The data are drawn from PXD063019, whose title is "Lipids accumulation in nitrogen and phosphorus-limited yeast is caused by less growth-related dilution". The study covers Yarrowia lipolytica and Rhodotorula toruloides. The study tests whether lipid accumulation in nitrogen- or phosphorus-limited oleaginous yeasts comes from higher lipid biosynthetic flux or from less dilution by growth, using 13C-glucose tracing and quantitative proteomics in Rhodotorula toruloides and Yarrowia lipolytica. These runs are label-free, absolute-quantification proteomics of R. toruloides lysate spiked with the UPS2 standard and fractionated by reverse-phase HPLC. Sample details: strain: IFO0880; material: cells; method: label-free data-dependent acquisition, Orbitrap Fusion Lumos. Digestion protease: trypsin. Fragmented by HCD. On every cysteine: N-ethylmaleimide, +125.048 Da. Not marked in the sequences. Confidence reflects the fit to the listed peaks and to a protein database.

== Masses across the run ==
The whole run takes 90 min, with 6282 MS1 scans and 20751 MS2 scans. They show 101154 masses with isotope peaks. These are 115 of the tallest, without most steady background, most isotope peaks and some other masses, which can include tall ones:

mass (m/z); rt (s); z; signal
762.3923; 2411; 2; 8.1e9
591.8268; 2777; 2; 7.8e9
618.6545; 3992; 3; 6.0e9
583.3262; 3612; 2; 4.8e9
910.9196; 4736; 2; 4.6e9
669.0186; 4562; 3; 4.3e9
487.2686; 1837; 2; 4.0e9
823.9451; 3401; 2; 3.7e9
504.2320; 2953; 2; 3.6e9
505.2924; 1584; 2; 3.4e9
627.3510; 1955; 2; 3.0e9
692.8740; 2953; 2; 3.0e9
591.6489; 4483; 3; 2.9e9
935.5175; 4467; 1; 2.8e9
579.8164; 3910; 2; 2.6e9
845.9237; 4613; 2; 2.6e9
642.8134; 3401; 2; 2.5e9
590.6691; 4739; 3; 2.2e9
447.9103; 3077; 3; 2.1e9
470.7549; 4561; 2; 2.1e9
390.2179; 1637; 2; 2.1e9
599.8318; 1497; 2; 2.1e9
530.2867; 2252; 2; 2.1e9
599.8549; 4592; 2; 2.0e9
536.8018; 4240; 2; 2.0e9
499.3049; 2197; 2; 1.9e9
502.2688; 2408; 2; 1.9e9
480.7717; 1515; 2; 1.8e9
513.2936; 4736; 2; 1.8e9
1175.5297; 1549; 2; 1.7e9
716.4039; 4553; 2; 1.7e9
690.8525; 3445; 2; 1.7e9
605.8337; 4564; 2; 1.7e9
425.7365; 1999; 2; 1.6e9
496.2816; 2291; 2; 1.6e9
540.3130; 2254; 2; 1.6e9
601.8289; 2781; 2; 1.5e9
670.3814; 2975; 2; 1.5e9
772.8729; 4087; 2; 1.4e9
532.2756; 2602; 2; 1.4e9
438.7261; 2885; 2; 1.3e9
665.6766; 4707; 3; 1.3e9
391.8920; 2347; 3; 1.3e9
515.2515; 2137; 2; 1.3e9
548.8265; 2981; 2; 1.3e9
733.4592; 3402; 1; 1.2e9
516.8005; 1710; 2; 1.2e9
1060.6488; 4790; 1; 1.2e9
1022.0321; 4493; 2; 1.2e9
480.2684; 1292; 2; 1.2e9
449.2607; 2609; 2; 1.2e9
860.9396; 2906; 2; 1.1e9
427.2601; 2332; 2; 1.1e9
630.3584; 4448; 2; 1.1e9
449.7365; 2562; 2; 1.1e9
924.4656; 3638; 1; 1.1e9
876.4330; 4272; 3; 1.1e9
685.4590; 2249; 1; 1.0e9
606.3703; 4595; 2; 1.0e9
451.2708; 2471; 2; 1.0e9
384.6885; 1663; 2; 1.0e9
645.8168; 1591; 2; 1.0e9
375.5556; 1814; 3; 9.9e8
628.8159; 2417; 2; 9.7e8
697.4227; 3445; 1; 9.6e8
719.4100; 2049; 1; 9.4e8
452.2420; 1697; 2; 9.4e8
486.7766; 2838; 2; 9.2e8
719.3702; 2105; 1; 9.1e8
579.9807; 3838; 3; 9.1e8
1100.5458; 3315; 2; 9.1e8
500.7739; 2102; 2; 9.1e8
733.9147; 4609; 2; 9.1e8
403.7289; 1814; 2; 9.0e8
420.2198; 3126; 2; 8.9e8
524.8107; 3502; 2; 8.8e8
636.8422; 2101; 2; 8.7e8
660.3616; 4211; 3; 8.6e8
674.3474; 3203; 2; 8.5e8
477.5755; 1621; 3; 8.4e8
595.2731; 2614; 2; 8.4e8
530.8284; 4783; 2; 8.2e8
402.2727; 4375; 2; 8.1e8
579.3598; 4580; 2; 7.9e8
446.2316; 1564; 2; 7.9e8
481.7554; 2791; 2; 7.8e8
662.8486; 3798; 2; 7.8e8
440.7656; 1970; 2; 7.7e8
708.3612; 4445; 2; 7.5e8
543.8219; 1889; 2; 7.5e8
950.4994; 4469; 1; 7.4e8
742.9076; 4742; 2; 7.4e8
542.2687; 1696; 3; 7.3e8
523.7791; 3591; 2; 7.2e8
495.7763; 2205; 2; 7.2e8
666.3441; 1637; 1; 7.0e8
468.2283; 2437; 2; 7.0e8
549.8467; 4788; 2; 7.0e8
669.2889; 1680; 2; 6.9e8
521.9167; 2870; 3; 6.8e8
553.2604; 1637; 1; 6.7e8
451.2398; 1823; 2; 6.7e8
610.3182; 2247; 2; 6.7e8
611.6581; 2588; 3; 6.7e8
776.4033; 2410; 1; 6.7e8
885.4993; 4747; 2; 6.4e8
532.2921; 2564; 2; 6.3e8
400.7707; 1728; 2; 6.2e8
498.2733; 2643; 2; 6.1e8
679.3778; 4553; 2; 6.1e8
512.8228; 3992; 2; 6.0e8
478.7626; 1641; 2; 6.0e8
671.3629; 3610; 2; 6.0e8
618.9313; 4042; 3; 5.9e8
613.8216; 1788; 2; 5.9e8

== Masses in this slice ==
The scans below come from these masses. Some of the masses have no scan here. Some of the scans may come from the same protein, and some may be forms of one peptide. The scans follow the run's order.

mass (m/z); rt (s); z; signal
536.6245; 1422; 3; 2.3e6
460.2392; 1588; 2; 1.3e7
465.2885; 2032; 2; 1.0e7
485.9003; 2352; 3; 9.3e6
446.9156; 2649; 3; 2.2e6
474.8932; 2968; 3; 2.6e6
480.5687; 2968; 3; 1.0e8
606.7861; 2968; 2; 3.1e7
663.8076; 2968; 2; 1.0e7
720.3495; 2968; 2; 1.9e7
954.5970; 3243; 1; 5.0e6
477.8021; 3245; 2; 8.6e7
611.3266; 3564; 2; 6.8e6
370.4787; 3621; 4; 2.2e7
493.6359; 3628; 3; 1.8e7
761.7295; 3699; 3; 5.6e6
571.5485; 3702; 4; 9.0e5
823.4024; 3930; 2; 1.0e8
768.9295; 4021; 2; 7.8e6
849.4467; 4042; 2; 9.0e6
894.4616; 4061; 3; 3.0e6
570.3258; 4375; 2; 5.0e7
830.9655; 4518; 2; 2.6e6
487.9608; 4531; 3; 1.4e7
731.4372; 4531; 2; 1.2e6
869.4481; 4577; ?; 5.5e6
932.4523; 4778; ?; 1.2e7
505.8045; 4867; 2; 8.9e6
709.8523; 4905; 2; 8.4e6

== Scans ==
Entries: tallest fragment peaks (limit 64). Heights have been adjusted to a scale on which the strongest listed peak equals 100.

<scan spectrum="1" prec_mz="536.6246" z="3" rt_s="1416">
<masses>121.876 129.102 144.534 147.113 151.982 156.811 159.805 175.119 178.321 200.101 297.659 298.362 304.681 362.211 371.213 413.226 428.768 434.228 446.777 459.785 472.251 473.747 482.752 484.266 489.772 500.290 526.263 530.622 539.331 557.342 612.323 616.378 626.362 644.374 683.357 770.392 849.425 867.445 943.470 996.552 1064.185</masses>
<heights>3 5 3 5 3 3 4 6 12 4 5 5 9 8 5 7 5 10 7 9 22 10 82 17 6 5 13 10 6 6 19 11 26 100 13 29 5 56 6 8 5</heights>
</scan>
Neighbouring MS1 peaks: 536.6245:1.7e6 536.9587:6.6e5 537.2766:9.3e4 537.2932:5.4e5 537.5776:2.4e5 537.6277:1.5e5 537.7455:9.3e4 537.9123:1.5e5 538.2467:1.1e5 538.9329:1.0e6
Assignment: RLLSSSPPSAQATHR (99%)
From: BY PROTMAP: gi|472581993|gb|EMS19701.1| putative regulator of cell polarity [Rhodosporidium toruloides NP11] gi|647395042|emb|CDR36278.1| RHTO0S01e18140g1_1 [Rhodosporidium toruloides] (FGENESH: predicted gene_1.819, A0A0K3C7X9)
Fragment matches: y1 = 175.119; int(AQ) = 200.101; y5-H2O²⁺ = 297.659; b7-H2O²⁺ = 362.211; b7²⁺ = 371.213; y3 = 413.226; y8²⁺ = 434.228; y9-H2O²⁺ = 473.747; y9²⁺ = 482.752; y4 = 484.266; b10-H2O²⁺ = 489.772; y10²⁺ = 526.263; precursor-H2O³⁺ = 530.622; b5-H2O = 539.331; b5 = 557.342; y5 = 612.323; a6 = 616.378; b6-H2O = 626.362; b6 = 644.374; y6 = 683.357; y7 = 770.392; y8-H2O = 849.425; y8 = 867.445; b10 = 996.552

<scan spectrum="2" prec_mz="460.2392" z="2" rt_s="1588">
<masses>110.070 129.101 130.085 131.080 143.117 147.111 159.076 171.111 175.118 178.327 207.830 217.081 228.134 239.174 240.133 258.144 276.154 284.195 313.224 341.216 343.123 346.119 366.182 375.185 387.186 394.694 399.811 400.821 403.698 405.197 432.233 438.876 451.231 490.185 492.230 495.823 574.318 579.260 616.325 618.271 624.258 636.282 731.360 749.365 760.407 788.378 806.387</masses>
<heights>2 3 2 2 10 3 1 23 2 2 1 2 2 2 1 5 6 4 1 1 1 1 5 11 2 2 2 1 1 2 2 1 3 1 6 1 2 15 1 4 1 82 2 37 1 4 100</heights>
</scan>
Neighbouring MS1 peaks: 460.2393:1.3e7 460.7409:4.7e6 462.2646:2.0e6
Assignment: LGLGSSEEK (99%)
From: BY PROTMAP: gi|472581993|gb|EMS19701.1| putative regulator of cell polarity [Rhodosporidium toruloides NP11] gi|647395042|emb|CDR36278.1| RHTO0S01e18140g1_1 [Rhodosporidium toruloides] (FGENESH: predicted gene_1.819, A0A0K3C7X9)
Fragment matches: y1-H2O = 129.101; y1-NH3 = 130.085; a2 = 143.117; y1 = 147.111; b2 = 171.111; int(SE) = 217.081; int(GLG) = 228.134; y2-H2O = 258.144; y2 = 276.154; b3 = 284.195; a4 = 313.224; b4 = 341.216; y7-H2O²⁺ = 366.182; y7²⁺ = 375.185; y3-H2O = 387.186; y8-H2O²⁺ = 394.694; y8²⁺ = 403.698; y3 = 405.197; precursor-H2O²⁺ = 451.231; y4 = 492.230; y5 = 579.260; y6-H2O = 618.271; y6 = 636.282; y7-H2O = 731.360; y7 = 749.365; y8-H2O = 788.378; y8 = 806.387

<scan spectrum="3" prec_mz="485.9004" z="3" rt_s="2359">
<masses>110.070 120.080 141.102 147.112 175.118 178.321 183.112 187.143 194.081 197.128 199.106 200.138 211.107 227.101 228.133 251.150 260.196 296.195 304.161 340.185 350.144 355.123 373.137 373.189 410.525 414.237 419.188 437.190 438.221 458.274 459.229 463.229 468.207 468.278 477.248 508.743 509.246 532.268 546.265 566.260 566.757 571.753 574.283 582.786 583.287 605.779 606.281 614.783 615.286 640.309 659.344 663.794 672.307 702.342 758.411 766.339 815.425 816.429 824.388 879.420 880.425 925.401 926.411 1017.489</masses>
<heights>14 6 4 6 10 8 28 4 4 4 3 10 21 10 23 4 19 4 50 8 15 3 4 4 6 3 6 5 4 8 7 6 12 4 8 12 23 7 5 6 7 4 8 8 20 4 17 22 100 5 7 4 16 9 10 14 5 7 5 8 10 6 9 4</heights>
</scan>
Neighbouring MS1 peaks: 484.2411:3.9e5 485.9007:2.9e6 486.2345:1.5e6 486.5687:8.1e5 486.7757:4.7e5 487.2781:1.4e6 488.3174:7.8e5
Assignment: LNPDHLSM(+15.99)LDER (99%)
From: BY PROTMAP: gi|472584915|gb|EMS22490.1| HAD-superfamily hydrolase, subfamily IIB [Rhodosporidium toruloides NP11] gi|647400949|emb|CDR46822.1| RHTO0S13e02256g1_1 [Rhodosporidium toruloides] (FGENESH: predicted gene_16.150, A0A0K3CQJ0)
Fragment matches: imm H = 110.070; y1 = 175.118; a2 = 200.138; b2-NH3 = 211.107; b2 = 228.133; y2 = 304.161; int(PDH) = 350.144; y3 = 419.188; int(PDHL) = 463.229; y8²⁺ = 508.743; y4 = 532.268; y9²⁺ = 566.260; y9²⁺ M+1 = 566.757; y10-CH4SO²⁺ = 582.786; y10-H2O²⁺ = 605.779; y10²⁺ = 614.783; y6-CH4SO = 702.342; y6 = 766.339; y7-CH4SO = 815.425; y7 = 879.420

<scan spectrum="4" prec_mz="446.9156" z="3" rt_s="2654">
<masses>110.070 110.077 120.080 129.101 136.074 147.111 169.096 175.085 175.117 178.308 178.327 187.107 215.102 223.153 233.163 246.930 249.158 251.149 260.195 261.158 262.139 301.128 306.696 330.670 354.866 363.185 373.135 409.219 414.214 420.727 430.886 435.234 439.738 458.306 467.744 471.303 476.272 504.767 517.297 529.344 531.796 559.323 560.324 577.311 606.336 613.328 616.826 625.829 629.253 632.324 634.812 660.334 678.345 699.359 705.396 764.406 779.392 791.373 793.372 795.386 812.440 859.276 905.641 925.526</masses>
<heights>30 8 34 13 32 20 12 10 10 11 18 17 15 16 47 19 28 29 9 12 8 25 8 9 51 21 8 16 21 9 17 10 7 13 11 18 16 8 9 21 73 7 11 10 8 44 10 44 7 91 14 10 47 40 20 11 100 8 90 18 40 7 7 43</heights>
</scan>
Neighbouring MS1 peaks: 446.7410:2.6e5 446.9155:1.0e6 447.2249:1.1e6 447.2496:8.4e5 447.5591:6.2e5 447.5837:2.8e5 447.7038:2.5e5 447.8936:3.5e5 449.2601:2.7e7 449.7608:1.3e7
Assignment: LYHLLCARPK (99%)
From: precorrin-2 dehydrogenase (RHTO0S_18e01948g, A0A061BGL0)
Fragment matches: imm H = 110.070; y1-H2O = 129.101; imm Y = 136.074; y1 = 147.111; a2 = 249.158; y8³⁺ = 354.866; y9³⁺ = 409.219; b3 = 414.214; y4 = 471.303; y8²⁺ = 531.796; y9²⁺ = 613.328; y5 = 699.359; y6 = 812.440; y7 = 925.526

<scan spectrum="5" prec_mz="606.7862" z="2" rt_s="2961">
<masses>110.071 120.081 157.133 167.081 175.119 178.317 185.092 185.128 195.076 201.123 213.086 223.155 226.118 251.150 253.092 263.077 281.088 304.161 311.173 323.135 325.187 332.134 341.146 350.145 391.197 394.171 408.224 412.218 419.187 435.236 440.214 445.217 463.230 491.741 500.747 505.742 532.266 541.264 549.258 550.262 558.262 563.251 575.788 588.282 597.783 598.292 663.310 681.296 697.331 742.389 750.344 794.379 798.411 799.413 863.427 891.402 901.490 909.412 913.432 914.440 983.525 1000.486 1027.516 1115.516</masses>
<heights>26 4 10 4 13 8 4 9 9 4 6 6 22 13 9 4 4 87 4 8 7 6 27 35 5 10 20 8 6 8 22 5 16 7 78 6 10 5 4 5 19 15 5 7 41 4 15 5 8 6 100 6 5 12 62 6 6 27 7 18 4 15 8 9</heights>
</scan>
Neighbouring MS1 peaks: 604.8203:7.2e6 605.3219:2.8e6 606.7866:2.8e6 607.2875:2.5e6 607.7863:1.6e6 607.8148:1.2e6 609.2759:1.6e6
Against scan 3, this peptide measures about 243.12 Da lighter. The peaks in common include scan 3's y1, y2, y3 and y4.
Assignment: PDHLSMLDER (99%)
From: BY PROTMAP: gi|472584915|gb|EMS22490.1| HAD-superfamily hydrolase, subfamily IIB [Rhodosporidium toruloides NP11] gi|647400949|emb|CDR46822.1| RHTO0S13e02256g1_1 [Rhodosporidium toruloides] (FGENESH: predicted gene_16.150, A0A0K3CQJ0)
Fragment matches: imm H = 110.071; y1 = 175.119; a2 = 185.092; b2-H2O = 195.076; int(LS) = 201.123; b2 = 213.086; int(HL-CO) = 223.155; int(HL) = 251.150; int(DH) = 253.092; y2 = 304.161; b3-H2O = 332.134; b3 = 350.145; y3 = 419.187; a4 = 435.236; b4-H2O = 445.217; b4 = 463.230; y8-H2O²⁺ = 491.741; y8²⁺ = 500.747; y4 = 532.266; y9-H2O²⁺ = 549.258; b5 = 550.262; y9²⁺ = 558.262; precursor-H2O²⁺ = 597.783; y5 = 663.310; b6 = 681.296; y6 = 750.344; b7 = 794.379; y7 = 863.427; b8-H2O = 891.402; b8 = 909.412; y8 = 1000.486; y9 = 1115.516

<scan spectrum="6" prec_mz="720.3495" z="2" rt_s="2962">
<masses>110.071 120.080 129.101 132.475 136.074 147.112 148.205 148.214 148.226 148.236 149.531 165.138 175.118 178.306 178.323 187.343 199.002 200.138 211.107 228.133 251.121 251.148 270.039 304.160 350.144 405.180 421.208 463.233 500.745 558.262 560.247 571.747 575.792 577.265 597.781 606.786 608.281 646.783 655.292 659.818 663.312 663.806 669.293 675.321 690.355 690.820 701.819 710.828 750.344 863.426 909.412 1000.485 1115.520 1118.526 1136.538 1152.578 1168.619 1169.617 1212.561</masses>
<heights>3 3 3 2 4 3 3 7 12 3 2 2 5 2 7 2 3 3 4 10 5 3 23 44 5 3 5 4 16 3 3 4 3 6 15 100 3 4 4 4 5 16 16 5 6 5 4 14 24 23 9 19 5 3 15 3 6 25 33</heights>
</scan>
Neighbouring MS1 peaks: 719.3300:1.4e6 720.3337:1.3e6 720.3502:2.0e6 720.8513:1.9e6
Relative to scan 3, the neutral mass is about 15.99 Da lighter. Recurring here: that scan's b2, y1 and y2. Shifted by that mass, divided by the ion's charge: scan 3's y6 to 750.344, y7 to 863.426, y8²⁺ to 500.745, y9²⁺ to 558.262, y10²⁺ to 606.786.
Assignment: LNPDHLSMLDER (99%)
From: BY PROTMAP: gi|472584915|gb|EMS22490.1| HAD-superfamily hydrolase, subfamily IIB [Rhodosporidium toruloides NP11] gi|647400949|emb|CDR46822.1| RHTO0S13e02256g1_1 [Rhodosporidium toruloides] (FGENESH: predicted gene_16.150, A0A0K3CQJ0)
Fragment matches: imm H = 110.071; y1 = 175.118; a2 = 200.138; b2-NH3 = 211.107; b2 = 228.133; int(HL) = 251.148; y2 = 304.160; int(PDH) = 350.144; y8²⁺ = 500.745; y9²⁺ = 558.262; b5-NH3 = 560.247; y10-H2O²⁺ = 597.781; y10²⁺ = 606.786; y11-NH3²⁺ = 655.292; y5 = 663.312; y11²⁺ = 663.806; b6 = 690.355; y6 = 750.344; y7 = 863.426; y8 = 1000.485; y9 = 1115.520; b10-H2O = 1118.526; b10 = 1136.538; y10 = 1212.561

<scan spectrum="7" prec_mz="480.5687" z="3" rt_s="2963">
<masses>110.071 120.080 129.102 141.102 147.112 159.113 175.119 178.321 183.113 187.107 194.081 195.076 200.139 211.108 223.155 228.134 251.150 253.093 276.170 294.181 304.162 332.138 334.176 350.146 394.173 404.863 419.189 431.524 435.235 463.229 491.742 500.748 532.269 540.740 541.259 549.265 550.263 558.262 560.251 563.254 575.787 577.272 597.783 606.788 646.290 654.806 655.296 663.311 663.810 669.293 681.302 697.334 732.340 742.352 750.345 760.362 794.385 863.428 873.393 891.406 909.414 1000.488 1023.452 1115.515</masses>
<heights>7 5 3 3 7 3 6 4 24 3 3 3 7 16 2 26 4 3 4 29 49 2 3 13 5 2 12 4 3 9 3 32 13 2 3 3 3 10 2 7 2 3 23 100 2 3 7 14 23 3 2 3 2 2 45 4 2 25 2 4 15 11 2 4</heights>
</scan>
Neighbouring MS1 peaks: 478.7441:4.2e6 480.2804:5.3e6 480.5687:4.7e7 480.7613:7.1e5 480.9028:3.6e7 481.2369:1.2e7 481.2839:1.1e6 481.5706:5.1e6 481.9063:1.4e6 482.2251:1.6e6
The same neutral mass as scan 6, at another charge and at about the same time. Recurring here: scan 6's y6, y7, y8, y8²⁺, y9, y9²⁺, y10²⁺ and y11²⁺.
Assignment: LNPDHLSMLDER (99%)
From: BY PROTMAP: gi|472584915|gb|EMS22490.1| HAD-superfamily hydrolase, subfamily IIB [Rhodosporidium toruloides NP11] gi|647400949|emb|CDR46822.1| RHTO0S13e02256g1_1 [Rhodosporidium toruloides] (FGENESH: predicted gene_16.150, A0A0K3CQJ0)
Fragment matches: imm H = 110.071; y1 = 175.119; a2 = 200.139; b2-NH3 = 211.108; int(HL-CO) = 223.155; b2 = 228.134; int(HL) = 251.150; int(DH) = 253.093; y2 = 304.162; int(PDH) = 350.146; y10³⁺ = 404.863; y3 = 419.189; int(PDHL) = 463.229; y8-H2O²⁺ = 491.742; y8²⁺ = 500.748; y4 = 532.269; int(PDHLS) = 550.263; y9²⁺ = 558.262; b5-NH3 = 560.251; b5 = 577.272; y10-H2O²⁺ = 597.783; y10²⁺ = 606.788; y5-NH3 = 646.290; y11-H2O²⁺ = 654.806; y11-NH3²⁺ = 655.296; y5 = 663.311; y11²⁺ = 663.810; int(PDHLSM) = 681.302; y6-H2O = 732.340; y6 = 750.345; b7-NH3 = 760.362; y7 = 863.428; b8-NH3 = 891.406; y8 = 1000.488; y9 = 1115.515

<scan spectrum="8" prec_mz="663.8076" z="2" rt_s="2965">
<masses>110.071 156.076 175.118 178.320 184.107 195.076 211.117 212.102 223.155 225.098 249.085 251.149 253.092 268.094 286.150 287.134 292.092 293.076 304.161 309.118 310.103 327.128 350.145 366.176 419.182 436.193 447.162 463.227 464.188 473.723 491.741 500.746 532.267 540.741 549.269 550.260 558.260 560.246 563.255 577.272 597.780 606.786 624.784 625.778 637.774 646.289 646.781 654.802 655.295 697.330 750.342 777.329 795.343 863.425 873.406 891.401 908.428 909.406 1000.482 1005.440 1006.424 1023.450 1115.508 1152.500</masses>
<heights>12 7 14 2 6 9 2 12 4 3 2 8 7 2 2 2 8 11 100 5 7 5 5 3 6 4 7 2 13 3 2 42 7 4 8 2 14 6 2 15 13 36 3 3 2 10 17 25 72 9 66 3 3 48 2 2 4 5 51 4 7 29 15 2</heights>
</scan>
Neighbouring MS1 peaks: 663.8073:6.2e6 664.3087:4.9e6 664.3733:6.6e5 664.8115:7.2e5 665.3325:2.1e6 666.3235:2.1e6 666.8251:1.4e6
Compared with scan 7, this peptide measures about 113.08 Da lighter. The two peak together, so the shorter may have broken off the longer in the ion source. Shared peaks include that scan's y4, y6, y7, y8, y8²⁺, y9, y9²⁺ and y10²⁺. Moved by the same mass: scan 7's b5 to 464.188 (b4 here).
Assignment: NPDHLSMLDER (99%)
From: BY PROTMAP: gi|472584915|gb|EMS22490.1| HAD-superfamily hydrolase, subfamily IIB [Rhodosporidium toruloides NP11] gi|647400949|emb|CDR46822.1| RHTO0S13e02256g1_1 [Rhodosporidium toruloides] (FGENESH: predicted gene_16.150, A0A0K3CQJ0)
Fragment matches: imm H = 110.071; y1 = 175.118; a2 = 184.107; b2-NH3 = 195.076; b2 = 212.102; int(HL-CO) = 223.155; int(DH-CO) = 225.098; int(HL) = 251.149; int(DH) = 253.092; y2-H2O = 286.150; y2-NH3 = 287.134; y2 = 304.161; b3-H2O = 309.118; b3-NH3 = 310.103; b3 = 327.128; int(PDH) = 350.145; int(DHL) = 366.176; a4 = 436.193; b4-NH3 = 447.162; int(PDHL) = 463.227; b4 = 464.188; y8-H2O²⁺ = 491.741; y8²⁺ = 500.746; y4 = 532.267; int(PDHLS) = 550.260; y9²⁺ = 558.260; b5-NH3 = 560.246; b5 = 577.272; y10-H2O²⁺ = 597.780; y10²⁺ = 606.786; b6-H2O = 646.289; precursor-H2O²⁺ = 654.802; precursor-NH3²⁺ = 655.295; y6 = 750.342; b7-H2O = 777.329; b7 = 795.343; y7 = 863.425; b8-NH3 = 891.401; b8 = 908.428; y8 = 1000.482; b9-H2O = 1005.440; b9-NH3 = 1006.424; b9 = 1023.450; y9 = 1115.508; b10 = 1152.500

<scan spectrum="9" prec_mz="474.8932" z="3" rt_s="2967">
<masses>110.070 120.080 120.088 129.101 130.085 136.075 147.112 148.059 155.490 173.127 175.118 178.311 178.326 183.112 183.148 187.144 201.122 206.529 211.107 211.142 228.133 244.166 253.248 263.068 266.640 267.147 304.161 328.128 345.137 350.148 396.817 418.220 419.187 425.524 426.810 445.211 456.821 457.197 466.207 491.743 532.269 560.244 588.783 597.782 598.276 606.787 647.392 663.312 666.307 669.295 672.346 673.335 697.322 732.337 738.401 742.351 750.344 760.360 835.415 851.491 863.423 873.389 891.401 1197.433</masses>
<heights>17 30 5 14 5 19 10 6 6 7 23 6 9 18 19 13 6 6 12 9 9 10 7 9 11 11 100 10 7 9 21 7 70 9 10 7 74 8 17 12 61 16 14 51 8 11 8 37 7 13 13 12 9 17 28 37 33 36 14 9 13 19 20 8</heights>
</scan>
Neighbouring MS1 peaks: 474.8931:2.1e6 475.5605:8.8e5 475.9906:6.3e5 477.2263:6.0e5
Against scan 7, the neutral mass is about 17.03 Da lighter. Shared peaks include scan 7's y1, y2, y3, y4, y5, y6, y7 and y10²⁺. Moved by the same mass: scan 7's b2 to 211.107, b5 to 560.244.
Assignment: LN(-17.03)PDHLSMLDER (60%)
From: BY PROTMAP: gi|472584915|gb|EMS22490.1| HAD-superfamily hydrolase, subfamily IIB [Rhodosporidium toruloides NP11] gi|647400949|emb|CDR46822.1| RHTO0S13e02256g1_1 [Rhodosporidium toruloides] (FGENESH: predicted gene_16.150, A0A0K3CQJ0), if the peptide is right
Fragment matches: imm H = 110.070; int(LS-CO) = 173.127; y1 = 175.118; a2 = 183.112; int(LS) = 201.122; b2 = 211.107; y4²⁺ = 266.640; y2 = 304.161; y3 = 419.187; y8-H2O²⁺ = 491.743; y4 = 532.269; b5 = 560.244; y10-H2O²⁺ = 597.782; y10-NH3²⁺ = 598.276; y10²⁺ = 606.787; y5 = 663.312; y6-H2O = 732.337; b7-H2O = 742.351; y6 = 750.344; b7 = 760.360; y7 = 863.423; b8-H2O = 873.389; b8 = 891.401

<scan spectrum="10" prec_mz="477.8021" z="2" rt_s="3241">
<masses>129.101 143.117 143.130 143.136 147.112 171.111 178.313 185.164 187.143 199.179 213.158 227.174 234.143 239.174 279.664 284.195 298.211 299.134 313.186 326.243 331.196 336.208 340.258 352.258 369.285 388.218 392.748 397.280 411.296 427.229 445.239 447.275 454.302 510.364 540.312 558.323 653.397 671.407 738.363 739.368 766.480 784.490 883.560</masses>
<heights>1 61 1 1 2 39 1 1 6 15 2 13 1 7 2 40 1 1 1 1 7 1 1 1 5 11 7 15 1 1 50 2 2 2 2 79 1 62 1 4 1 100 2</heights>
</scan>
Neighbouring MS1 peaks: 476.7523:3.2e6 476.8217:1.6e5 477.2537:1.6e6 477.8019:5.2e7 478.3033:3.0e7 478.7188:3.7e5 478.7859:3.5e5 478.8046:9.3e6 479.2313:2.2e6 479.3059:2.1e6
Assignment: AVLLIGGPSK (99%)
From: mannose-1-phosphate guanylyltransferase (FGENESH: predicted gene_14.192, A0A0K3CU80)
Fragment matches: y1-H2O = 129.101; a2 = 143.117; y1 = 147.112; b2 = 171.111; int(VL-CO) = 185.164; int(LL-CO) = 199.179; int(VL) = 213.158; int(LL) = 227.174; y2 = 234.143; y6²⁺ = 279.664; b3 = 284.195; int(GGPS) = 299.134; y3-H2O = 313.186; int(VLL) = 326.243; y3 = 331.196; y7²⁺ = 336.208; int(LLI) = 340.258; a4 = 369.285; y4 = 388.218; y8²⁺ = 392.748; b4 = 397.280; y5-H2O = 427.229; y5 = 445.239; b5 = 510.364; y6-H2O = 540.312; y6 = 558.323; y7-H2O = 653.397; y7 = 671.407; y8-H2O = 766.480; y8 = 784.490; y9 = 883.560

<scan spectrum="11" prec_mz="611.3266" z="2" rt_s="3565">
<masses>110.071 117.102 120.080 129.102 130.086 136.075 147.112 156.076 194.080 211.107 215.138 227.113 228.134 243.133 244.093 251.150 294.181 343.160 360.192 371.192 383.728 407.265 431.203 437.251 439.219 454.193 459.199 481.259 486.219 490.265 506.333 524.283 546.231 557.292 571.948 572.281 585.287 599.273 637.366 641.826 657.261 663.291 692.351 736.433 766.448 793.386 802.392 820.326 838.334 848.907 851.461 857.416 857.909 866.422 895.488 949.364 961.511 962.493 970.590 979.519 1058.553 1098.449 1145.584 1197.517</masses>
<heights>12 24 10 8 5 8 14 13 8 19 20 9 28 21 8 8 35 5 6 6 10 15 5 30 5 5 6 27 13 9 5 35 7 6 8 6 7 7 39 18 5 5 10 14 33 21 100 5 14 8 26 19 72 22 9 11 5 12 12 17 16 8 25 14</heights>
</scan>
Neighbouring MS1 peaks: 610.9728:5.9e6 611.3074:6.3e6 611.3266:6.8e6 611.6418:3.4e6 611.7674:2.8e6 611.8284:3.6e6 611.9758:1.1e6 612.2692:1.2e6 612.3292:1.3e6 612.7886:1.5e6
Assignment: LEQDVLSPLAH (99%)
From: mannose-1-phosphate guanylyltransferase (FGENESH: predicted gene_14.192, A0A0K3CU80)
Fragment matches: imm H = 110.071; y1 = 156.076; a2 = 215.138; y2 = 227.113; b2 = 243.133; int(QDV) = 343.160; b3 = 371.192; y4 = 437.251; y9-H2O²⁺ = 481.259; b4 = 486.219; y9²⁺ = 490.265; y5 = 524.283; a5 = 557.292; b5 = 585.287; y6 = 637.366; y7 = 736.433; y8 = 851.461; y9-H2O = 961.511; y9-NH3 = 962.493; y9 = 979.519

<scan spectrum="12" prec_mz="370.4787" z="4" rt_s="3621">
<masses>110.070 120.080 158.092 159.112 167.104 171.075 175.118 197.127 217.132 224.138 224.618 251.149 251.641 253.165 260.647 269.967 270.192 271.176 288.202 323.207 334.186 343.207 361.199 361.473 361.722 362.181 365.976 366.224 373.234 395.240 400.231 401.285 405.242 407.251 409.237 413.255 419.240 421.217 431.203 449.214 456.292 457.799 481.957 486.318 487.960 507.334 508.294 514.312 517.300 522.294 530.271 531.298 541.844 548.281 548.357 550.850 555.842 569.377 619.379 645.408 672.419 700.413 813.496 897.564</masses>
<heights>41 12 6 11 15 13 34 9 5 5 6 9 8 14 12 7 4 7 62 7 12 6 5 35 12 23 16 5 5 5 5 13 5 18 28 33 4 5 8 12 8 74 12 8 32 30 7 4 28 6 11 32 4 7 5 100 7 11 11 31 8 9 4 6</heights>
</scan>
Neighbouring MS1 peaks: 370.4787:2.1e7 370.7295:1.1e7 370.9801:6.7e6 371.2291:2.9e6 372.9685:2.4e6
Assignment: QLHSVLRPFLLR (99%)
From: BY PROTMAP: gi|472584647|gb|EMS22233.1| chromatin remodelling complex ATPase chain ISW1 [Rhodosporidium toruloides NP11] gi|647399247|emb|CDR43812.1| RHTO0S08e06172g1_1 [Rhodosporidium toruloides] (FGENESH: predicted gene_5.508, A0A0K3CEV6)
Fragment matches: imm H = 110.070; imm F = 120.080; y1-NH3 = 158.092; y1 = 175.118; b2-H2O = 224.138; b4-H2O²⁺ = 224.618; int(LH) = 251.149; y2-H2O = 270.192; y2-NH3 = 271.176; y2 = 288.202; y5²⁺ = 323.207; b3-H2O = 361.199; b3-NH3 = 362.181; precursor-H2O⁴⁺ = 365.976; precursor-NH3⁴⁺ = 366.224; y3 = 401.285; b7-NH3²⁺ = 409.237; y10³⁺ = 413.255; b4-NH3 = 449.214; int(SVLR) = 456.292; y7²⁺ = 457.799; y8²⁺ = 507.334; int(LRPF) = 514.312; b9-NH3²⁺ = 531.298; y9-H2O²⁺ = 541.844; b5-NH3 = 548.281; y4 = 548.357; y9²⁺ = 550.850; y10²⁺ = 619.379; y5 = 645.408; y7-NH3 = 897.564

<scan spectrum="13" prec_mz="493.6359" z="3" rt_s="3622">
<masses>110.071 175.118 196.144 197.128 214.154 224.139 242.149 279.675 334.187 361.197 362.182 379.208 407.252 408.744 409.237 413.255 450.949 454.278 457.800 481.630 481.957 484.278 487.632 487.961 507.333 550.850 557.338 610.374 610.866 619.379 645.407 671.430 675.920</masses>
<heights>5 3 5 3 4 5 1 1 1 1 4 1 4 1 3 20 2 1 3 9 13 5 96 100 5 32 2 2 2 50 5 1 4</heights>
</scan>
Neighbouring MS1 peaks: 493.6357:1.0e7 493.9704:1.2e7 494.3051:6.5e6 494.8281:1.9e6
Same neutral mass as scan 12, at another charge and at about the same time. The peaks in common include that scan's y1, y5, y7²⁺, y8²⁺, y9²⁺, y10²⁺ and y10³⁺.
Assignment: QLHSVLRPFLLR (99%)
From: BY PROTMAP: gi|472584647|gb|EMS22233.1| chromatin remodelling complex ATPase chain ISW1 [Rhodosporidium toruloides NP11] gi|647399247|emb|CDR43812.1| RHTO0S08e06172g1_1 [Rhodosporidium toruloides] (FGENESH: predicted gene_5.508, A0A0K3CEV6)
Fragment matches: imm H = 110.071; y1 = 175.118; a2 = 214.154; b2-H2O = 224.139; b2 = 242.149; b3-H2O = 361.197; b3-NH3 = 362.182; b3 = 379.208; b7-H2O²⁺ = 408.744; b7-NH3²⁺ = 409.237; y10³⁺ = 413.255; y11³⁺ = 450.949; y7²⁺ = 457.800; precursor-H2O³⁺ = 487.632; precursor-NH3³⁺ = 487.961; y8²⁺ = 507.333; y9²⁺ = 550.850; y10-H2O²⁺ = 610.374; y10-NH3²⁺ = 610.866; y10²⁺ = 619.379; y5 = 645.407; y11²⁺ = 675.920

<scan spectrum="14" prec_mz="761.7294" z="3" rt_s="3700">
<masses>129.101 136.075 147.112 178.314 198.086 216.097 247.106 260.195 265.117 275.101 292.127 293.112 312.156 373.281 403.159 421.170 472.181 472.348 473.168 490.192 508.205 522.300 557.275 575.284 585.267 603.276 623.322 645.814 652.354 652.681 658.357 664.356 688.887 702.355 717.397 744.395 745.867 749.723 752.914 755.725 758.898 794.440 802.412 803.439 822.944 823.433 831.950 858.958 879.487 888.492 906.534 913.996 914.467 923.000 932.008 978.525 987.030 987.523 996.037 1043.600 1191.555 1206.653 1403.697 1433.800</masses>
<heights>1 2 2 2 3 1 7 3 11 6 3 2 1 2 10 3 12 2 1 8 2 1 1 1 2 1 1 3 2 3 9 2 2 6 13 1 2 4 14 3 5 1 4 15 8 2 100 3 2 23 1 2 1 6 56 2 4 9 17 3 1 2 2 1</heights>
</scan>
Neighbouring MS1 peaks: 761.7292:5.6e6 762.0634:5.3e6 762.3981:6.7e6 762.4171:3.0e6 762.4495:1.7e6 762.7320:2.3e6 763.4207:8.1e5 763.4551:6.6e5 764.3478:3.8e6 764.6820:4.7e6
Assignment: EYQSLGTAGGLYHYRDVILK (99%)
From: mannose-1-phosphate guanylyltransferase (FGENESH: predicted gene_14.192, A0A0K3CU80)
Fragment matches: y1-H2O = 129.101; imm Y = 136.075; y1 = 147.112; int(QS-H2O) = 198.086; int(QS) = 216.097; y2 = 260.195; a2 = 265.117; b2-H2O = 275.101; int(YQ) = 292.127; b2 = 293.112; y3 = 373.281; b3-H2O = 403.159; b3 = 421.170; y4 = 472.348; b4-H2O = 490.192; b4 = 508.205; y8²⁺ = 522.300; b5-H2O = 603.276; y18³⁺ = 664.356; y11²⁺ = 688.887; y12²⁺ = 717.397; y13-NH3²⁺ = 744.395; y13²⁺ = 752.914; precursor-H2O³⁺ = 755.725; y14-H2O²⁺ = 794.440; y14²⁺ = 803.439; y15-H2O²⁺ = 822.944; y15-NH3²⁺ = 823.433; y15²⁺ = 831.950; y16-H2O²⁺ = 879.487; y16²⁺ = 888.492; y7 = 906.534; y17-H2O²⁺ = 923.000; y17²⁺ = 932.008; y18-H2O²⁺ = 987.030; y18-NH3²⁺ = 987.523; y18²⁺ = 996.037; y8 = 1043.600; y9 = 1206.653; y12 = 1433.800

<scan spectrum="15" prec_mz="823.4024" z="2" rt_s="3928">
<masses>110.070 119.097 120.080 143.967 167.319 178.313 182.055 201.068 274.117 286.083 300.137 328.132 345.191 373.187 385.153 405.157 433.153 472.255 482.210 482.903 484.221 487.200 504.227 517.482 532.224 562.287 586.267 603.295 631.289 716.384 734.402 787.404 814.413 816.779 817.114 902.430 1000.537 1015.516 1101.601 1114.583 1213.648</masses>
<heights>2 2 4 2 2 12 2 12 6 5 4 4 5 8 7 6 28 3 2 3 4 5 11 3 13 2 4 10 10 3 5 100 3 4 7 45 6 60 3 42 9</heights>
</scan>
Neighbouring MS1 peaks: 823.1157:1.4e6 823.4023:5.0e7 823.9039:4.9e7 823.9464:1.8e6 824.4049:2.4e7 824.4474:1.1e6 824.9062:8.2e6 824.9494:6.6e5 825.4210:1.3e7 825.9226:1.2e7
Assignment: FGCVVIDPQTSQAR (90%)
From: mannose-1-phosphate guanylyltransferase (FGENESH: predicted gene_14.192, A0A0K3CU80)
Fragment matches: imm F = 120.080; int(GC) = 286.083; int(CV-CO) = 300.137; int(CV) = 328.132; int(GCV) = 385.153; a3 = 405.157; b3 = 433.153; int(GCVV) = 484.221; a4 = 504.227; b4 = 532.224; a5 = 603.295; b5 = 631.289; y7 = 787.404; y8 = 902.430; y9 = 1015.516; y10 = 1114.583; y11 = 1213.648

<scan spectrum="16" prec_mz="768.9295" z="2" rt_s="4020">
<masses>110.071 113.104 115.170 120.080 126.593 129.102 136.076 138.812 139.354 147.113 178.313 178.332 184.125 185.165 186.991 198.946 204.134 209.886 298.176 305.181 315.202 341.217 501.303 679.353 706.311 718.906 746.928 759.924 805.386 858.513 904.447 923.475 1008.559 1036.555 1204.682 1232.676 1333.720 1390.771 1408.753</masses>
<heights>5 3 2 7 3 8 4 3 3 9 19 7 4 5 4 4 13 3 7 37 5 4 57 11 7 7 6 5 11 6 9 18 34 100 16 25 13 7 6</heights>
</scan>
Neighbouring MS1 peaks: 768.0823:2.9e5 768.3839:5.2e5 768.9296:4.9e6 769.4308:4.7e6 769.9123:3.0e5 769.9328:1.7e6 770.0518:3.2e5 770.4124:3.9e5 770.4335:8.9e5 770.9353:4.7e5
Assignment: (-17.03)-QTRPNVPFIPVTGK (90%)
From: BY PROTMAP: gi|472584915|gb|EMS22490.1| HAD-superfamily hydrolase, subfamily IIB [Rhodosporidium toruloides NP11] gi|647400949|emb|CDR46822.1| RHTO0S13e02256g1_1 [Rhodosporidium toruloides] (FGENESH: predicted gene_16.150, A0A0K3CQJ0)
Fragment matches: imm F = 120.080; y1-H2O = 129.102; y1 = 147.113; y2 = 204.134; int(PVT) = 298.176; y3 = 305.181; y5 = 501.303; b6 = 679.353; precursor-H2O²⁺ = 759.924; y8 = 858.513; b8 = 923.475; a9 = 1008.559; b9 = 1036.555; a11 = 1204.682; b11 = 1232.676; b12 = 1333.720

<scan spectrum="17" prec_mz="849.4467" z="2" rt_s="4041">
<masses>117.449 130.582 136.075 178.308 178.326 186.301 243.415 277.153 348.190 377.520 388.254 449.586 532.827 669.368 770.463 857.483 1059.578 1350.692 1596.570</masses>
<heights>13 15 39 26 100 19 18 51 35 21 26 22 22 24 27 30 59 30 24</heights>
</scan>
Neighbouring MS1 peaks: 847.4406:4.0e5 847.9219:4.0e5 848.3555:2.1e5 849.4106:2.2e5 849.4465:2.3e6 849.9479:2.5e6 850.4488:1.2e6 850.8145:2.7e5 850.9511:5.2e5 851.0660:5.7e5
Assignment: LYAYQTTSPWVQIK (90%)
From: mannose-1-phosphate guanylyltransferase (FGENESH: predicted gene_14.192, A0A0K3CU80)
Fragment matches: imm Y = 136.075; b2 = 277.153; b3 = 348.190; y3 = 388.254; y7 = 857.483; y9 = 1059.578; y11 = 1350.692

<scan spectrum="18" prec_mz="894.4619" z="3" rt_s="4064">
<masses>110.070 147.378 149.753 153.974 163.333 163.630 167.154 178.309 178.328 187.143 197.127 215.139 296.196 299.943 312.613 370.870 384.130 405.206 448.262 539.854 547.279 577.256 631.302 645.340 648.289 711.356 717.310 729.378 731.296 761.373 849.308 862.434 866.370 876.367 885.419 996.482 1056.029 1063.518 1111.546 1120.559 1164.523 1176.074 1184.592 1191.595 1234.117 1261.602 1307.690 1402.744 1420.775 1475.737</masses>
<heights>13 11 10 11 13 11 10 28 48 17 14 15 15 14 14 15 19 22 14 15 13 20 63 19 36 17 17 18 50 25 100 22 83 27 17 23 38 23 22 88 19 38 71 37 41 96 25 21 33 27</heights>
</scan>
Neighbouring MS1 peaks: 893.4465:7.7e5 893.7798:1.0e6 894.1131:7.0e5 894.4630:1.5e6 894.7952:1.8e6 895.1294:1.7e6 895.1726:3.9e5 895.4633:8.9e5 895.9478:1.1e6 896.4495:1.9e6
Assignment: LTVQESLNAHLTLPTSSQIAGDGSNK (99%)
From: DNA polymerase alpha subunit B (FGENESH: predicted gene_1.15, A0A0K3C3I5)
Fragment matches: imm H = 110.070; a2 = 187.143; b2-H2O = 197.127; b2 = 215.139; b3-H2O = 296.196; y4 = 405.206; b10²⁺ = 547.279; y6 = 577.256; y13²⁺ = 631.302; b12-H2O²⁺ = 645.340; y7 = 648.289; y15-H2O²⁺ = 729.378; y8 = 761.373; y21²⁺ = 1056.029; y11 = 1063.518; y22-H2O²⁺ = 1111.546; y22²⁺ = 1120.559; y23-NH3²⁺ = 1176.074; y23²⁺ = 1184.592; y24²⁺ = 1234.117; y13 = 1261.602; b12 = 1307.690; b13-H2O = 1402.744; b13 = 1420.775; y15 = 1475.737

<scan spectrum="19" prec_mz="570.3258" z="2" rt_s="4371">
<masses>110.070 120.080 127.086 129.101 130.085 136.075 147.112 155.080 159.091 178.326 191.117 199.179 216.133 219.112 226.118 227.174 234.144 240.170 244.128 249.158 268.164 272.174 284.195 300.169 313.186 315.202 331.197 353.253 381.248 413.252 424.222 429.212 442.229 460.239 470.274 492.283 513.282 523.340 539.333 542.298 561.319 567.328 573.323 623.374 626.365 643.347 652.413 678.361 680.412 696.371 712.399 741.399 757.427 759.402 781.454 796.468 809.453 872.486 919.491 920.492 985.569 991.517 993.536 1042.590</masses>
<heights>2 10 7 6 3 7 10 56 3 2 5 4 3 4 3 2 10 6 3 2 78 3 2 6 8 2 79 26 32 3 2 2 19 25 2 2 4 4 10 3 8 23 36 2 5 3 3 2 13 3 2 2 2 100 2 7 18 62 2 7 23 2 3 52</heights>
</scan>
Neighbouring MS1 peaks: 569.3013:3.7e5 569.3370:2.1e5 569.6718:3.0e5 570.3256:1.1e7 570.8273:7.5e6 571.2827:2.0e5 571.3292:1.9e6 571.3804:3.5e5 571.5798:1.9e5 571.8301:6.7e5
Assignment: PGLLWIEPSK (99%)
From: BY PROTMAP: gi|472584647|gb|EMS22233.1| chromatin remodelling complex ATPase chain ISW1 [Rhodosporidium toruloides NP11] gi|647399247|emb|CDR43812.1| RHTO0S08e06172g1_1 [Rhodosporidium toruloides] (FGENESH: predicted gene_5.508, A0A0K3CEV6)
Fragment matches: a2 = 127.086; y1-H2O = 129.101; y1-NH3 = 130.085; y1 = 147.112; b2 = 155.080; imm W = 159.091; int(LL-CO) = 199.179; y2-H2O = 216.133; int(LL) = 227.174; y2 = 234.144; a3 = 240.170; b3 = 268.164; int(LW-CO) = 272.174; int(GLL) = 284.195; int(LW) = 300.169; y3-H2O = 313.186; y3 = 331.197; a4 = 353.253; b4 = 381.248; int(LLW) = 413.252; int(WIE) = 429.212; y4-H2O = 442.229; y4 = 460.239; int(GLLW) = 470.274; y9-NH3²⁺ = 513.282; a5 = 539.333; int(LWIE) = 542.298; precursor-H2O²⁺ = 561.319; b5 = 567.328; y5 = 573.323; a6 = 652.413; b6 = 680.412; y6 = 759.402; a7 = 781.454; b7 = 809.453; y7 = 872.486; y8 = 985.569; b9 = 993.536; y9 = 1042.590

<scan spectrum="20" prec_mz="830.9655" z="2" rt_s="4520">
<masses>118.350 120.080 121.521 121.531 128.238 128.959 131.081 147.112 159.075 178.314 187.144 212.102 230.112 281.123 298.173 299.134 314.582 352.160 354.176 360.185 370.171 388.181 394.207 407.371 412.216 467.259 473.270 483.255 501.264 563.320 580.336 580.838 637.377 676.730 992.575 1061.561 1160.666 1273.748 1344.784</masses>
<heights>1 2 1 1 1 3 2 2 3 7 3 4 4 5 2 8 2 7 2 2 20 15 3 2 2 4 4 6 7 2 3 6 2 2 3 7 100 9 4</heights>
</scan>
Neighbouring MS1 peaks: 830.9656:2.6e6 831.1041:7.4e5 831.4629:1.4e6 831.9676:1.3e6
Assignment: SAASAIPANALILASYK (90%)
From: mannose-1-phosphate guanylyltransferase (FGENESH: predicted gene_14.192, A0A0K3CU80)
Fragment matches: a2 = 131.081; y1 = 147.112; b2 = 159.075; b3-H2O = 212.102; b3 = 230.112; b4-H2O = 299.134; int(PANA) = 354.176; a5 = 360.185; b5-H2O = 370.171; b5 = 388.181; int(PANAL) = 467.259; a6 = 473.270; b6-H2O = 483.255; b6 = 501.264; y5-H2O = 563.320; y11²⁺ = 580.838; y12²⁺ = 637.377; y9 = 992.575; y11 = 1160.666; y12 = 1273.748; y13 = 1344.784

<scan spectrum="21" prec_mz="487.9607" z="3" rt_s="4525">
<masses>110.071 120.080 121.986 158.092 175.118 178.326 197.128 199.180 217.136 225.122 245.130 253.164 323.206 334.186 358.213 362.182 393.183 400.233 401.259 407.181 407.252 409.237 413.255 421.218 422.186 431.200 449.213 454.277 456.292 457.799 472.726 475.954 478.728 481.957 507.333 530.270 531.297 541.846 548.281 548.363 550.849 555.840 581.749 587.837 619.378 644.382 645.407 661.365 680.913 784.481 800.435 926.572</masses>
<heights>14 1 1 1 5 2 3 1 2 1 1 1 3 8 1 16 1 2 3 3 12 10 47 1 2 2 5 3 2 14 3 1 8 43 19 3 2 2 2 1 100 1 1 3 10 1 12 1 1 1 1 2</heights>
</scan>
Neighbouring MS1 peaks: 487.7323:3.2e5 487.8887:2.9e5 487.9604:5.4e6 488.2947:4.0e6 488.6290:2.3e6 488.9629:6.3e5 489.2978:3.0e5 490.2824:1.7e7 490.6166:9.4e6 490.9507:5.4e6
Compared with scan 12, this peptide measures about 17.03 Da lighter. Shared peaks include that scan's y1, y5, y5²⁺, y7²⁺, y8²⁺, y9²⁺, y10²⁺ and y10³⁺.
Assignment: (-17.03)-QLHSVLRPFLLR (99%)
From: BY PROTMAP: gi|472584647|gb|EMS22233.1| chromatin remodelling complex ATPase chain ISW1 [Rhodosporidium toruloides NP11] gi|647399247|emb|CDR43812.1| RHTO0S08e06172g1_1 [Rhodosporidium toruloides] (FGENESH: predicted gene_5.508, A0A0K3CEV6)
Fragment matches: imm H = 110.071; imm F = 120.080; y1-NH3 = 158.092; y1 = 175.118; a2 = 197.128; b2 = 225.122; int(PF) = 245.130; y5²⁺ = 323.206; a3 = 334.186; int(PFL) = 358.213; b3 = 362.182; b7-H2O²⁺ = 400.233; y6²⁺ = 401.259; b7²⁺ = 409.237; y10³⁺ = 413.255; a4 = 421.218; b4-H2O = 431.200; b4 = 449.213; int(SVLR) = 456.292; y7²⁺ = 457.799; precursor-H2O³⁺ = 481.957; y8²⁺ = 507.333; b5-H2O = 530.270; b9²⁺ = 531.297; y9-H2O²⁺ = 541.846; b5 = 548.281; y9²⁺ = 550.849; b10²⁺ = 587.837; y10²⁺ = 619.378; b11²⁺ = 644.382; y5 = 645.407; b6 = 661.365; y6-NH3 = 784.481; b7-NH3 = 800.435

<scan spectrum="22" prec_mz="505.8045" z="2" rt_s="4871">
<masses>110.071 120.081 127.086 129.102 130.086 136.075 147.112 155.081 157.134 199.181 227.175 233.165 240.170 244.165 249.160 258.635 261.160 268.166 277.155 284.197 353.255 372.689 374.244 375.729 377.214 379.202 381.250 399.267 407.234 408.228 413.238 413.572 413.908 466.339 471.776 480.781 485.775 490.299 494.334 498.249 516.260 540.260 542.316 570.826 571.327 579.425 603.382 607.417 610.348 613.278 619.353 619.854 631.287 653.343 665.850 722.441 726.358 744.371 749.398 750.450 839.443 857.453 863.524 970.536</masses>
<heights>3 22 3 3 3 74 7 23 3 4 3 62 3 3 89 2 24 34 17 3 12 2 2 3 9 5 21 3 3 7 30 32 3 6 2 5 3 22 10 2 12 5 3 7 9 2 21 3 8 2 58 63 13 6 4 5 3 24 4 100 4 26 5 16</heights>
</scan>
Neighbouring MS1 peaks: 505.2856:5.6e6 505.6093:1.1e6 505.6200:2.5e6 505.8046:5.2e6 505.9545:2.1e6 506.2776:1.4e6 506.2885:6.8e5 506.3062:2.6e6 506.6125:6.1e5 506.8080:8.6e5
Assignment: FIFLLTTR (99%)
From: BY PROTMAP: gi|472584647|gb|EMS22233.1| chromatin remodelling complex ATPase chain ISW1 [Rhodosporidium toruloides NP11] gi|647399247|emb|CDR43812.1| RHTO0S08e06172g1_1 [Rhodosporidium toruloides] (FGENESH: predicted gene_5.508, A0A0K3CEV6)
Fragment matches: imm F = 120.081; a2 = 233.165; b2 = 261.160; int(IFL) = 374.244; y6²⁺ = 375.729; y3 = 377.214; b3 = 408.228; y4 = 490.299; y5 = 603.382; y6 = 750.450
Apparently also in the isolation window: YLPGLLLLDHTMK, 3+, precursor 505.29. Ions: y1 = 147.112; b2 = 277.155; y3 = 379.202; y4 = 516.260; y5 = 631.287; y6 = 744.371; y7 = 857.453; y8 = 970.536

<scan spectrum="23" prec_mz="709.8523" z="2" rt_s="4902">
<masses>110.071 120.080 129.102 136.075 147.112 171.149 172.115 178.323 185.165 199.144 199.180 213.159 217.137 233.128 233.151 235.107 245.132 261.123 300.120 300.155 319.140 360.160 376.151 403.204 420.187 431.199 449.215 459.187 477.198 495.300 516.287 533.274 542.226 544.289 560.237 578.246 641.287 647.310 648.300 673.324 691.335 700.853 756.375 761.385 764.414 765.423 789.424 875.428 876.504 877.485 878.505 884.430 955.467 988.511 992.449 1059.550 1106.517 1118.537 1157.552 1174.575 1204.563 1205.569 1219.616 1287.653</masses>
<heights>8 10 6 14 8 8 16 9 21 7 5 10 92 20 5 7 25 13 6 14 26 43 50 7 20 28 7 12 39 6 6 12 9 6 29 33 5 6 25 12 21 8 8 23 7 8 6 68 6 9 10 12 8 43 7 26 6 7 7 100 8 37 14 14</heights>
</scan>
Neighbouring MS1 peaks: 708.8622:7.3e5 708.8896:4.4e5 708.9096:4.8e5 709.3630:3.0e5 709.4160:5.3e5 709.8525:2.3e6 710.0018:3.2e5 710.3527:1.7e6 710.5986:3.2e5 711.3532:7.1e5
Assignment: MLDALNLDITHY (99%)
From: DNA polymerase alpha subunit B (FGENESH: predicted gene_1.15, A0A0K3C3I5)
Fragment matches: imm H = 110.071; imm Y = 136.075; a2 = 217.137; b2 = 245.132; int(LDA) = 300.155; y2 = 319.140; b3 = 360.160; a4 = 403.204; y3 = 420.187; b4 = 431.199; y4 = 533.274; y5 = 648.300; precursor-H2O²⁺ = 700.853; y6 = 761.385; y7 = 875.428; y8 = 988.511; y9 = 1059.550; y10-NH3 = 1157.552; y10 = 1174.575; b11-H2O = 1219.616; y11 = 1287.653

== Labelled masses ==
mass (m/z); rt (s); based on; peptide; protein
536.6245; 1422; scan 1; RLLSSSPPSAQATHR; BY PROTMAP: gi|472581993|gb|EMS19701.1| putative regulator of cell polarity [Rhodosporidium toruloides NP11] gi|647395042|emb|CDR36278.1| RHTO0S01e18140g1_1 [Rhodosporidium toruloides] (A0A0K3C7X9)
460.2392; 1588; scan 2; LGLGSSEEK; BY PROTMAP: gi|472581993|gb|EMS19701.1| putative regulator of cell polarity [Rhodosporidium toruloides NP11] gi|647395042|emb|CDR36278.1| RHTO0S01e18140g1_1 [Rhodosporidium toruloides] (A0A0K3C7X9)
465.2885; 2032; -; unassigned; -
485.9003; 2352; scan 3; LNPDHLSM(+15.99)LDER; BY PROTMAP: gi|472584915|gb|EMS22490.1| HAD-superfamily hydrolase, subfamily IIB [Rhodosporidium toruloides NP11] gi|647400949|emb|CDR46822.1| RHTO0S13e02256g1_1 [Rhodosporidium toruloides] (A0A0K3CQJ0)
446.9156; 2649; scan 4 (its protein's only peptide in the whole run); LYHLLCARPK; precorrin-2 dehydrogenase (A0A061BGL0) (rests on one peptide)
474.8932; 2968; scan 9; LN(-17.03)PDHLSMLDER (uncertain); BY PROTMAP: gi|472584915|gb|EMS22490.1| HAD-superfamily hydrolase, subfamily IIB [Rhodosporidium toruloides NP11] gi|647400949|emb|CDR46822.1| RHTO0S13e02256g1_1 [Rhodosporidium toruloides] (A0A0K3CQJ0), if the peptide is right
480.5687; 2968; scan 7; LNPDHLSMLDER; BY PROTMAP: gi|472584915|gb|EMS22490.1| HAD-superfamily hydrolase, subfamily IIB [Rhodosporidium toruloides NP11] gi|647400949|emb|CDR46822.1| RHTO0S13e02256g1_1 [Rhodosporidium toruloides] (A0A0K3CQJ0)
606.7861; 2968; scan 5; PDHLSMLDER; BY PROTMAP: gi|472584915|gb|EMS22490.1| HAD-superfamily hydrolase, subfamily IIB [Rhodosporidium toruloides NP11] gi|647400949|emb|CDR46822.1| RHTO0S13e02256g1_1 [Rhodosporidium toruloides] (A0A0K3CQJ0)
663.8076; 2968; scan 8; NPDHLSMLDER; BY PROTMAP: gi|472584915|gb|EMS22490.1| HAD-superfamily hydrolase, subfamily IIB [Rhodosporidium toruloides NP11] gi|647400949|emb|CDR46822.1| RHTO0S13e02256g1_1 [Rhodosporidium toruloides] (A0A0K3CQJ0)
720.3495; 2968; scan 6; LNPDHLSMLDER; BY PROTMAP: gi|472584915|gb|EMS22490.1| HAD-superfamily hydrolase, subfamily IIB [Rhodosporidium toruloides NP11] gi|647400949|emb|CDR46822.1| RHTO0S13e02256g1_1 [Rhodosporidium toruloides] (A0A0K3CQJ0)
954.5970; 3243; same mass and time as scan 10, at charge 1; AVLLIGGPSK; mannose-1-phosphate guanylyltransferase (A0A0K3CU80)
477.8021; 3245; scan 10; AVLLIGGPSK; mannose-1-phosphate guanylyltransferase (A0A0K3CU80)
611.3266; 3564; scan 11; LEQDVLSPLAH; mannose-1-phosphate guanylyltransferase (A0A0K3CU80)
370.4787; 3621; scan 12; QLHSVLRPFLLR; BY PROTMAP: gi|472584647|gb|EMS22233.1| chromatin remodelling complex ATPase chain ISW1 [Rhodosporidium toruloides NP11] gi|647399247|emb|CDR43812.1| RHTO0S08e06172g1_1 [Rhodosporidium toruloides] (A0A0K3CEV6)
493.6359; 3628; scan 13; QLHSVLRPFLLR; BY PROTMAP: gi|472584647|gb|EMS22233.1| chromatin remodelling complex ATPase chain ISW1 [Rhodosporidium toruloides NP11] gi|647399247|emb|CDR43812.1| RHTO0S08e06172g1_1 [Rhodosporidium toruloides] (A0A0K3CEV6)
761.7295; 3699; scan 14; EYQSLGTAGGLYHYRDVILK; mannose-1-phosphate guanylyltransferase (A0A0K3CU80)
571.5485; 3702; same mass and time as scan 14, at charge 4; EYQSLGTAGGLYHYRDVILK; mannose-1-phosphate guanylyltransferase (A0A0K3CU80)
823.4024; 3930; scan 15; FGCVVIDPQTSQAR; mannose-1-phosphate guanylyltransferase (A0A0K3CU80)
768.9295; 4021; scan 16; (-17.03)-QTRPNVPFIPVTGK; BY PROTMAP: gi|472584915|gb|EMS22490.1| HAD-superfamily hydrolase, subfamily IIB [Rhodosporidium toruloides NP11] gi|647400949|emb|CDR46822.1| RHTO0S13e02256g1_1 [Rhodosporidium toruloides] (A0A0K3CQJ0)
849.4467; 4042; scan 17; LYAYQTTSPWVQIK; mannose-1-phosphate guanylyltransferase (A0A0K3CU80)
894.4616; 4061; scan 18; LTVQESLNAHLTLPTSSQIAGDGSNK; DNA polymerase alpha subunit B (A0A0K3C3I5)
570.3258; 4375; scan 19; PGLLWIEPSK; BY PROTMAP: gi|472584647|gb|EMS22233.1| chromatin remodelling complex ATPase chain ISW1 [Rhodosporidium toruloides NP11] gi|647399247|emb|CDR43812.1| RHTO0S08e06172g1_1 [Rhodosporidium toruloides] (A0A0K3CEV6)
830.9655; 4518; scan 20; SAASAIPANALILASYK; mannose-1-phosphate guanylyltransferase (A0A0K3CU80)
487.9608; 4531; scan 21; (-17.03)-QLHSVLRPFLLR; BY PROTMAP: gi|472584647|gb|EMS22233.1| chromatin remodelling complex ATPase chain ISW1 [Rhodosporidium toruloides NP11] gi|647399247|emb|CDR43812.1| RHTO0S08e06172g1_1 [Rhodosporidium toruloides] (A0A0K3CEV6)
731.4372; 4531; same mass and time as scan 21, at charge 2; (-17.03)-QLHSVLRPFLLR; BY PROTMAP: gi|472584647|gb|EMS22233.1| chromatin remodelling complex ATPase chain ISW1 [Rhodosporidium toruloides NP11] gi|647399247|emb|CDR43812.1| RHTO0S08e06172g1_1 [Rhodosporidium toruloides] (A0A0K3CEV6)
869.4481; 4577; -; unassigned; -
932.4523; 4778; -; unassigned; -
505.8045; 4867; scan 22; FIFLLTTR; BY PROTMAP: gi|472584647|gb|EMS22233.1| chromatin remodelling complex ATPase chain ISW1 [Rhodosporidium toruloides NP11] gi|647399247|emb|CDR43812.1| RHTO0S08e06172g1_1 [Rhodosporidium toruloides] (A0A0K3CEV6)
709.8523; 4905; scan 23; MLDALNLDITHY; DNA polymerase alpha subunit B (A0A0K3C3I5)

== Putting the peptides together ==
- Scans 1 and 2: 2 peptides of BY PROTMAP: gi|472581993|gb|EMS19701.1| putative regulator of cell polarity [Rhodosporidium toruloides NP11] gi|647395042|emb|CDR36278.1| RHTO0S01e18140g1_1 [Rhodosporidium toruloides] (FGENESH: predicted gene_1.819, A0A0K3C7X9). These scans cover residues 664-672 and 1000-1014 of its 1088 residues.
- Scans 3, 5, 6, 7, 8 and 16: 4 peptides of BY PROTMAP: gi|472584915|gb|EMS22490.1| HAD-superfamily hydrolase, subfamily IIB [Rhodosporidium toruloides NP11] gi|647400949|emb|CDR46822.1| RHTO0S13e02256g1_1 [Rhodosporidium toruloides] (FGENESH: predicted gene_16.150, A0A0K3CQJ0). These scans cover residues 90-103 and 343-354 of its 368 residues. Scan 9 may belong here too.
- Scans 10, 11, 14, 15, 17 and 20: 6 peptides of mannose-1-phosphate guanylyltransferase (FGENESH: predicted gene_14.192, A0A0K3CU80). These scans cover residues 27-36, 108-127, 175-188, 243-253 and 257-287 of its 436 residues.
- Scans 12, 13, 19, 21 and 22: 3 peptides of BY PROTMAP: gi|472584647|gb|EMS22233.1| chromatin remodelling complex ATPase chain ISW1 [Rhodosporidium toruloides NP11] gi|647399247|emb|CDR43812.1| RHTO0S08e06172g1_1 [Rhodosporidium toruloides] (FGENESH: predicted gene_5.508, A0A0K3CEV6). These scans cover residues 439-450, 611-618 and 785-794 of its 1156 residues.
- Scans 18 and 23: 2 peptides of DNA polymerase alpha subunit B (FGENESH: predicted gene_1.15, A0A0K3C3I5). These scans cover residues 98-123 and 492-503 of its 599 residues.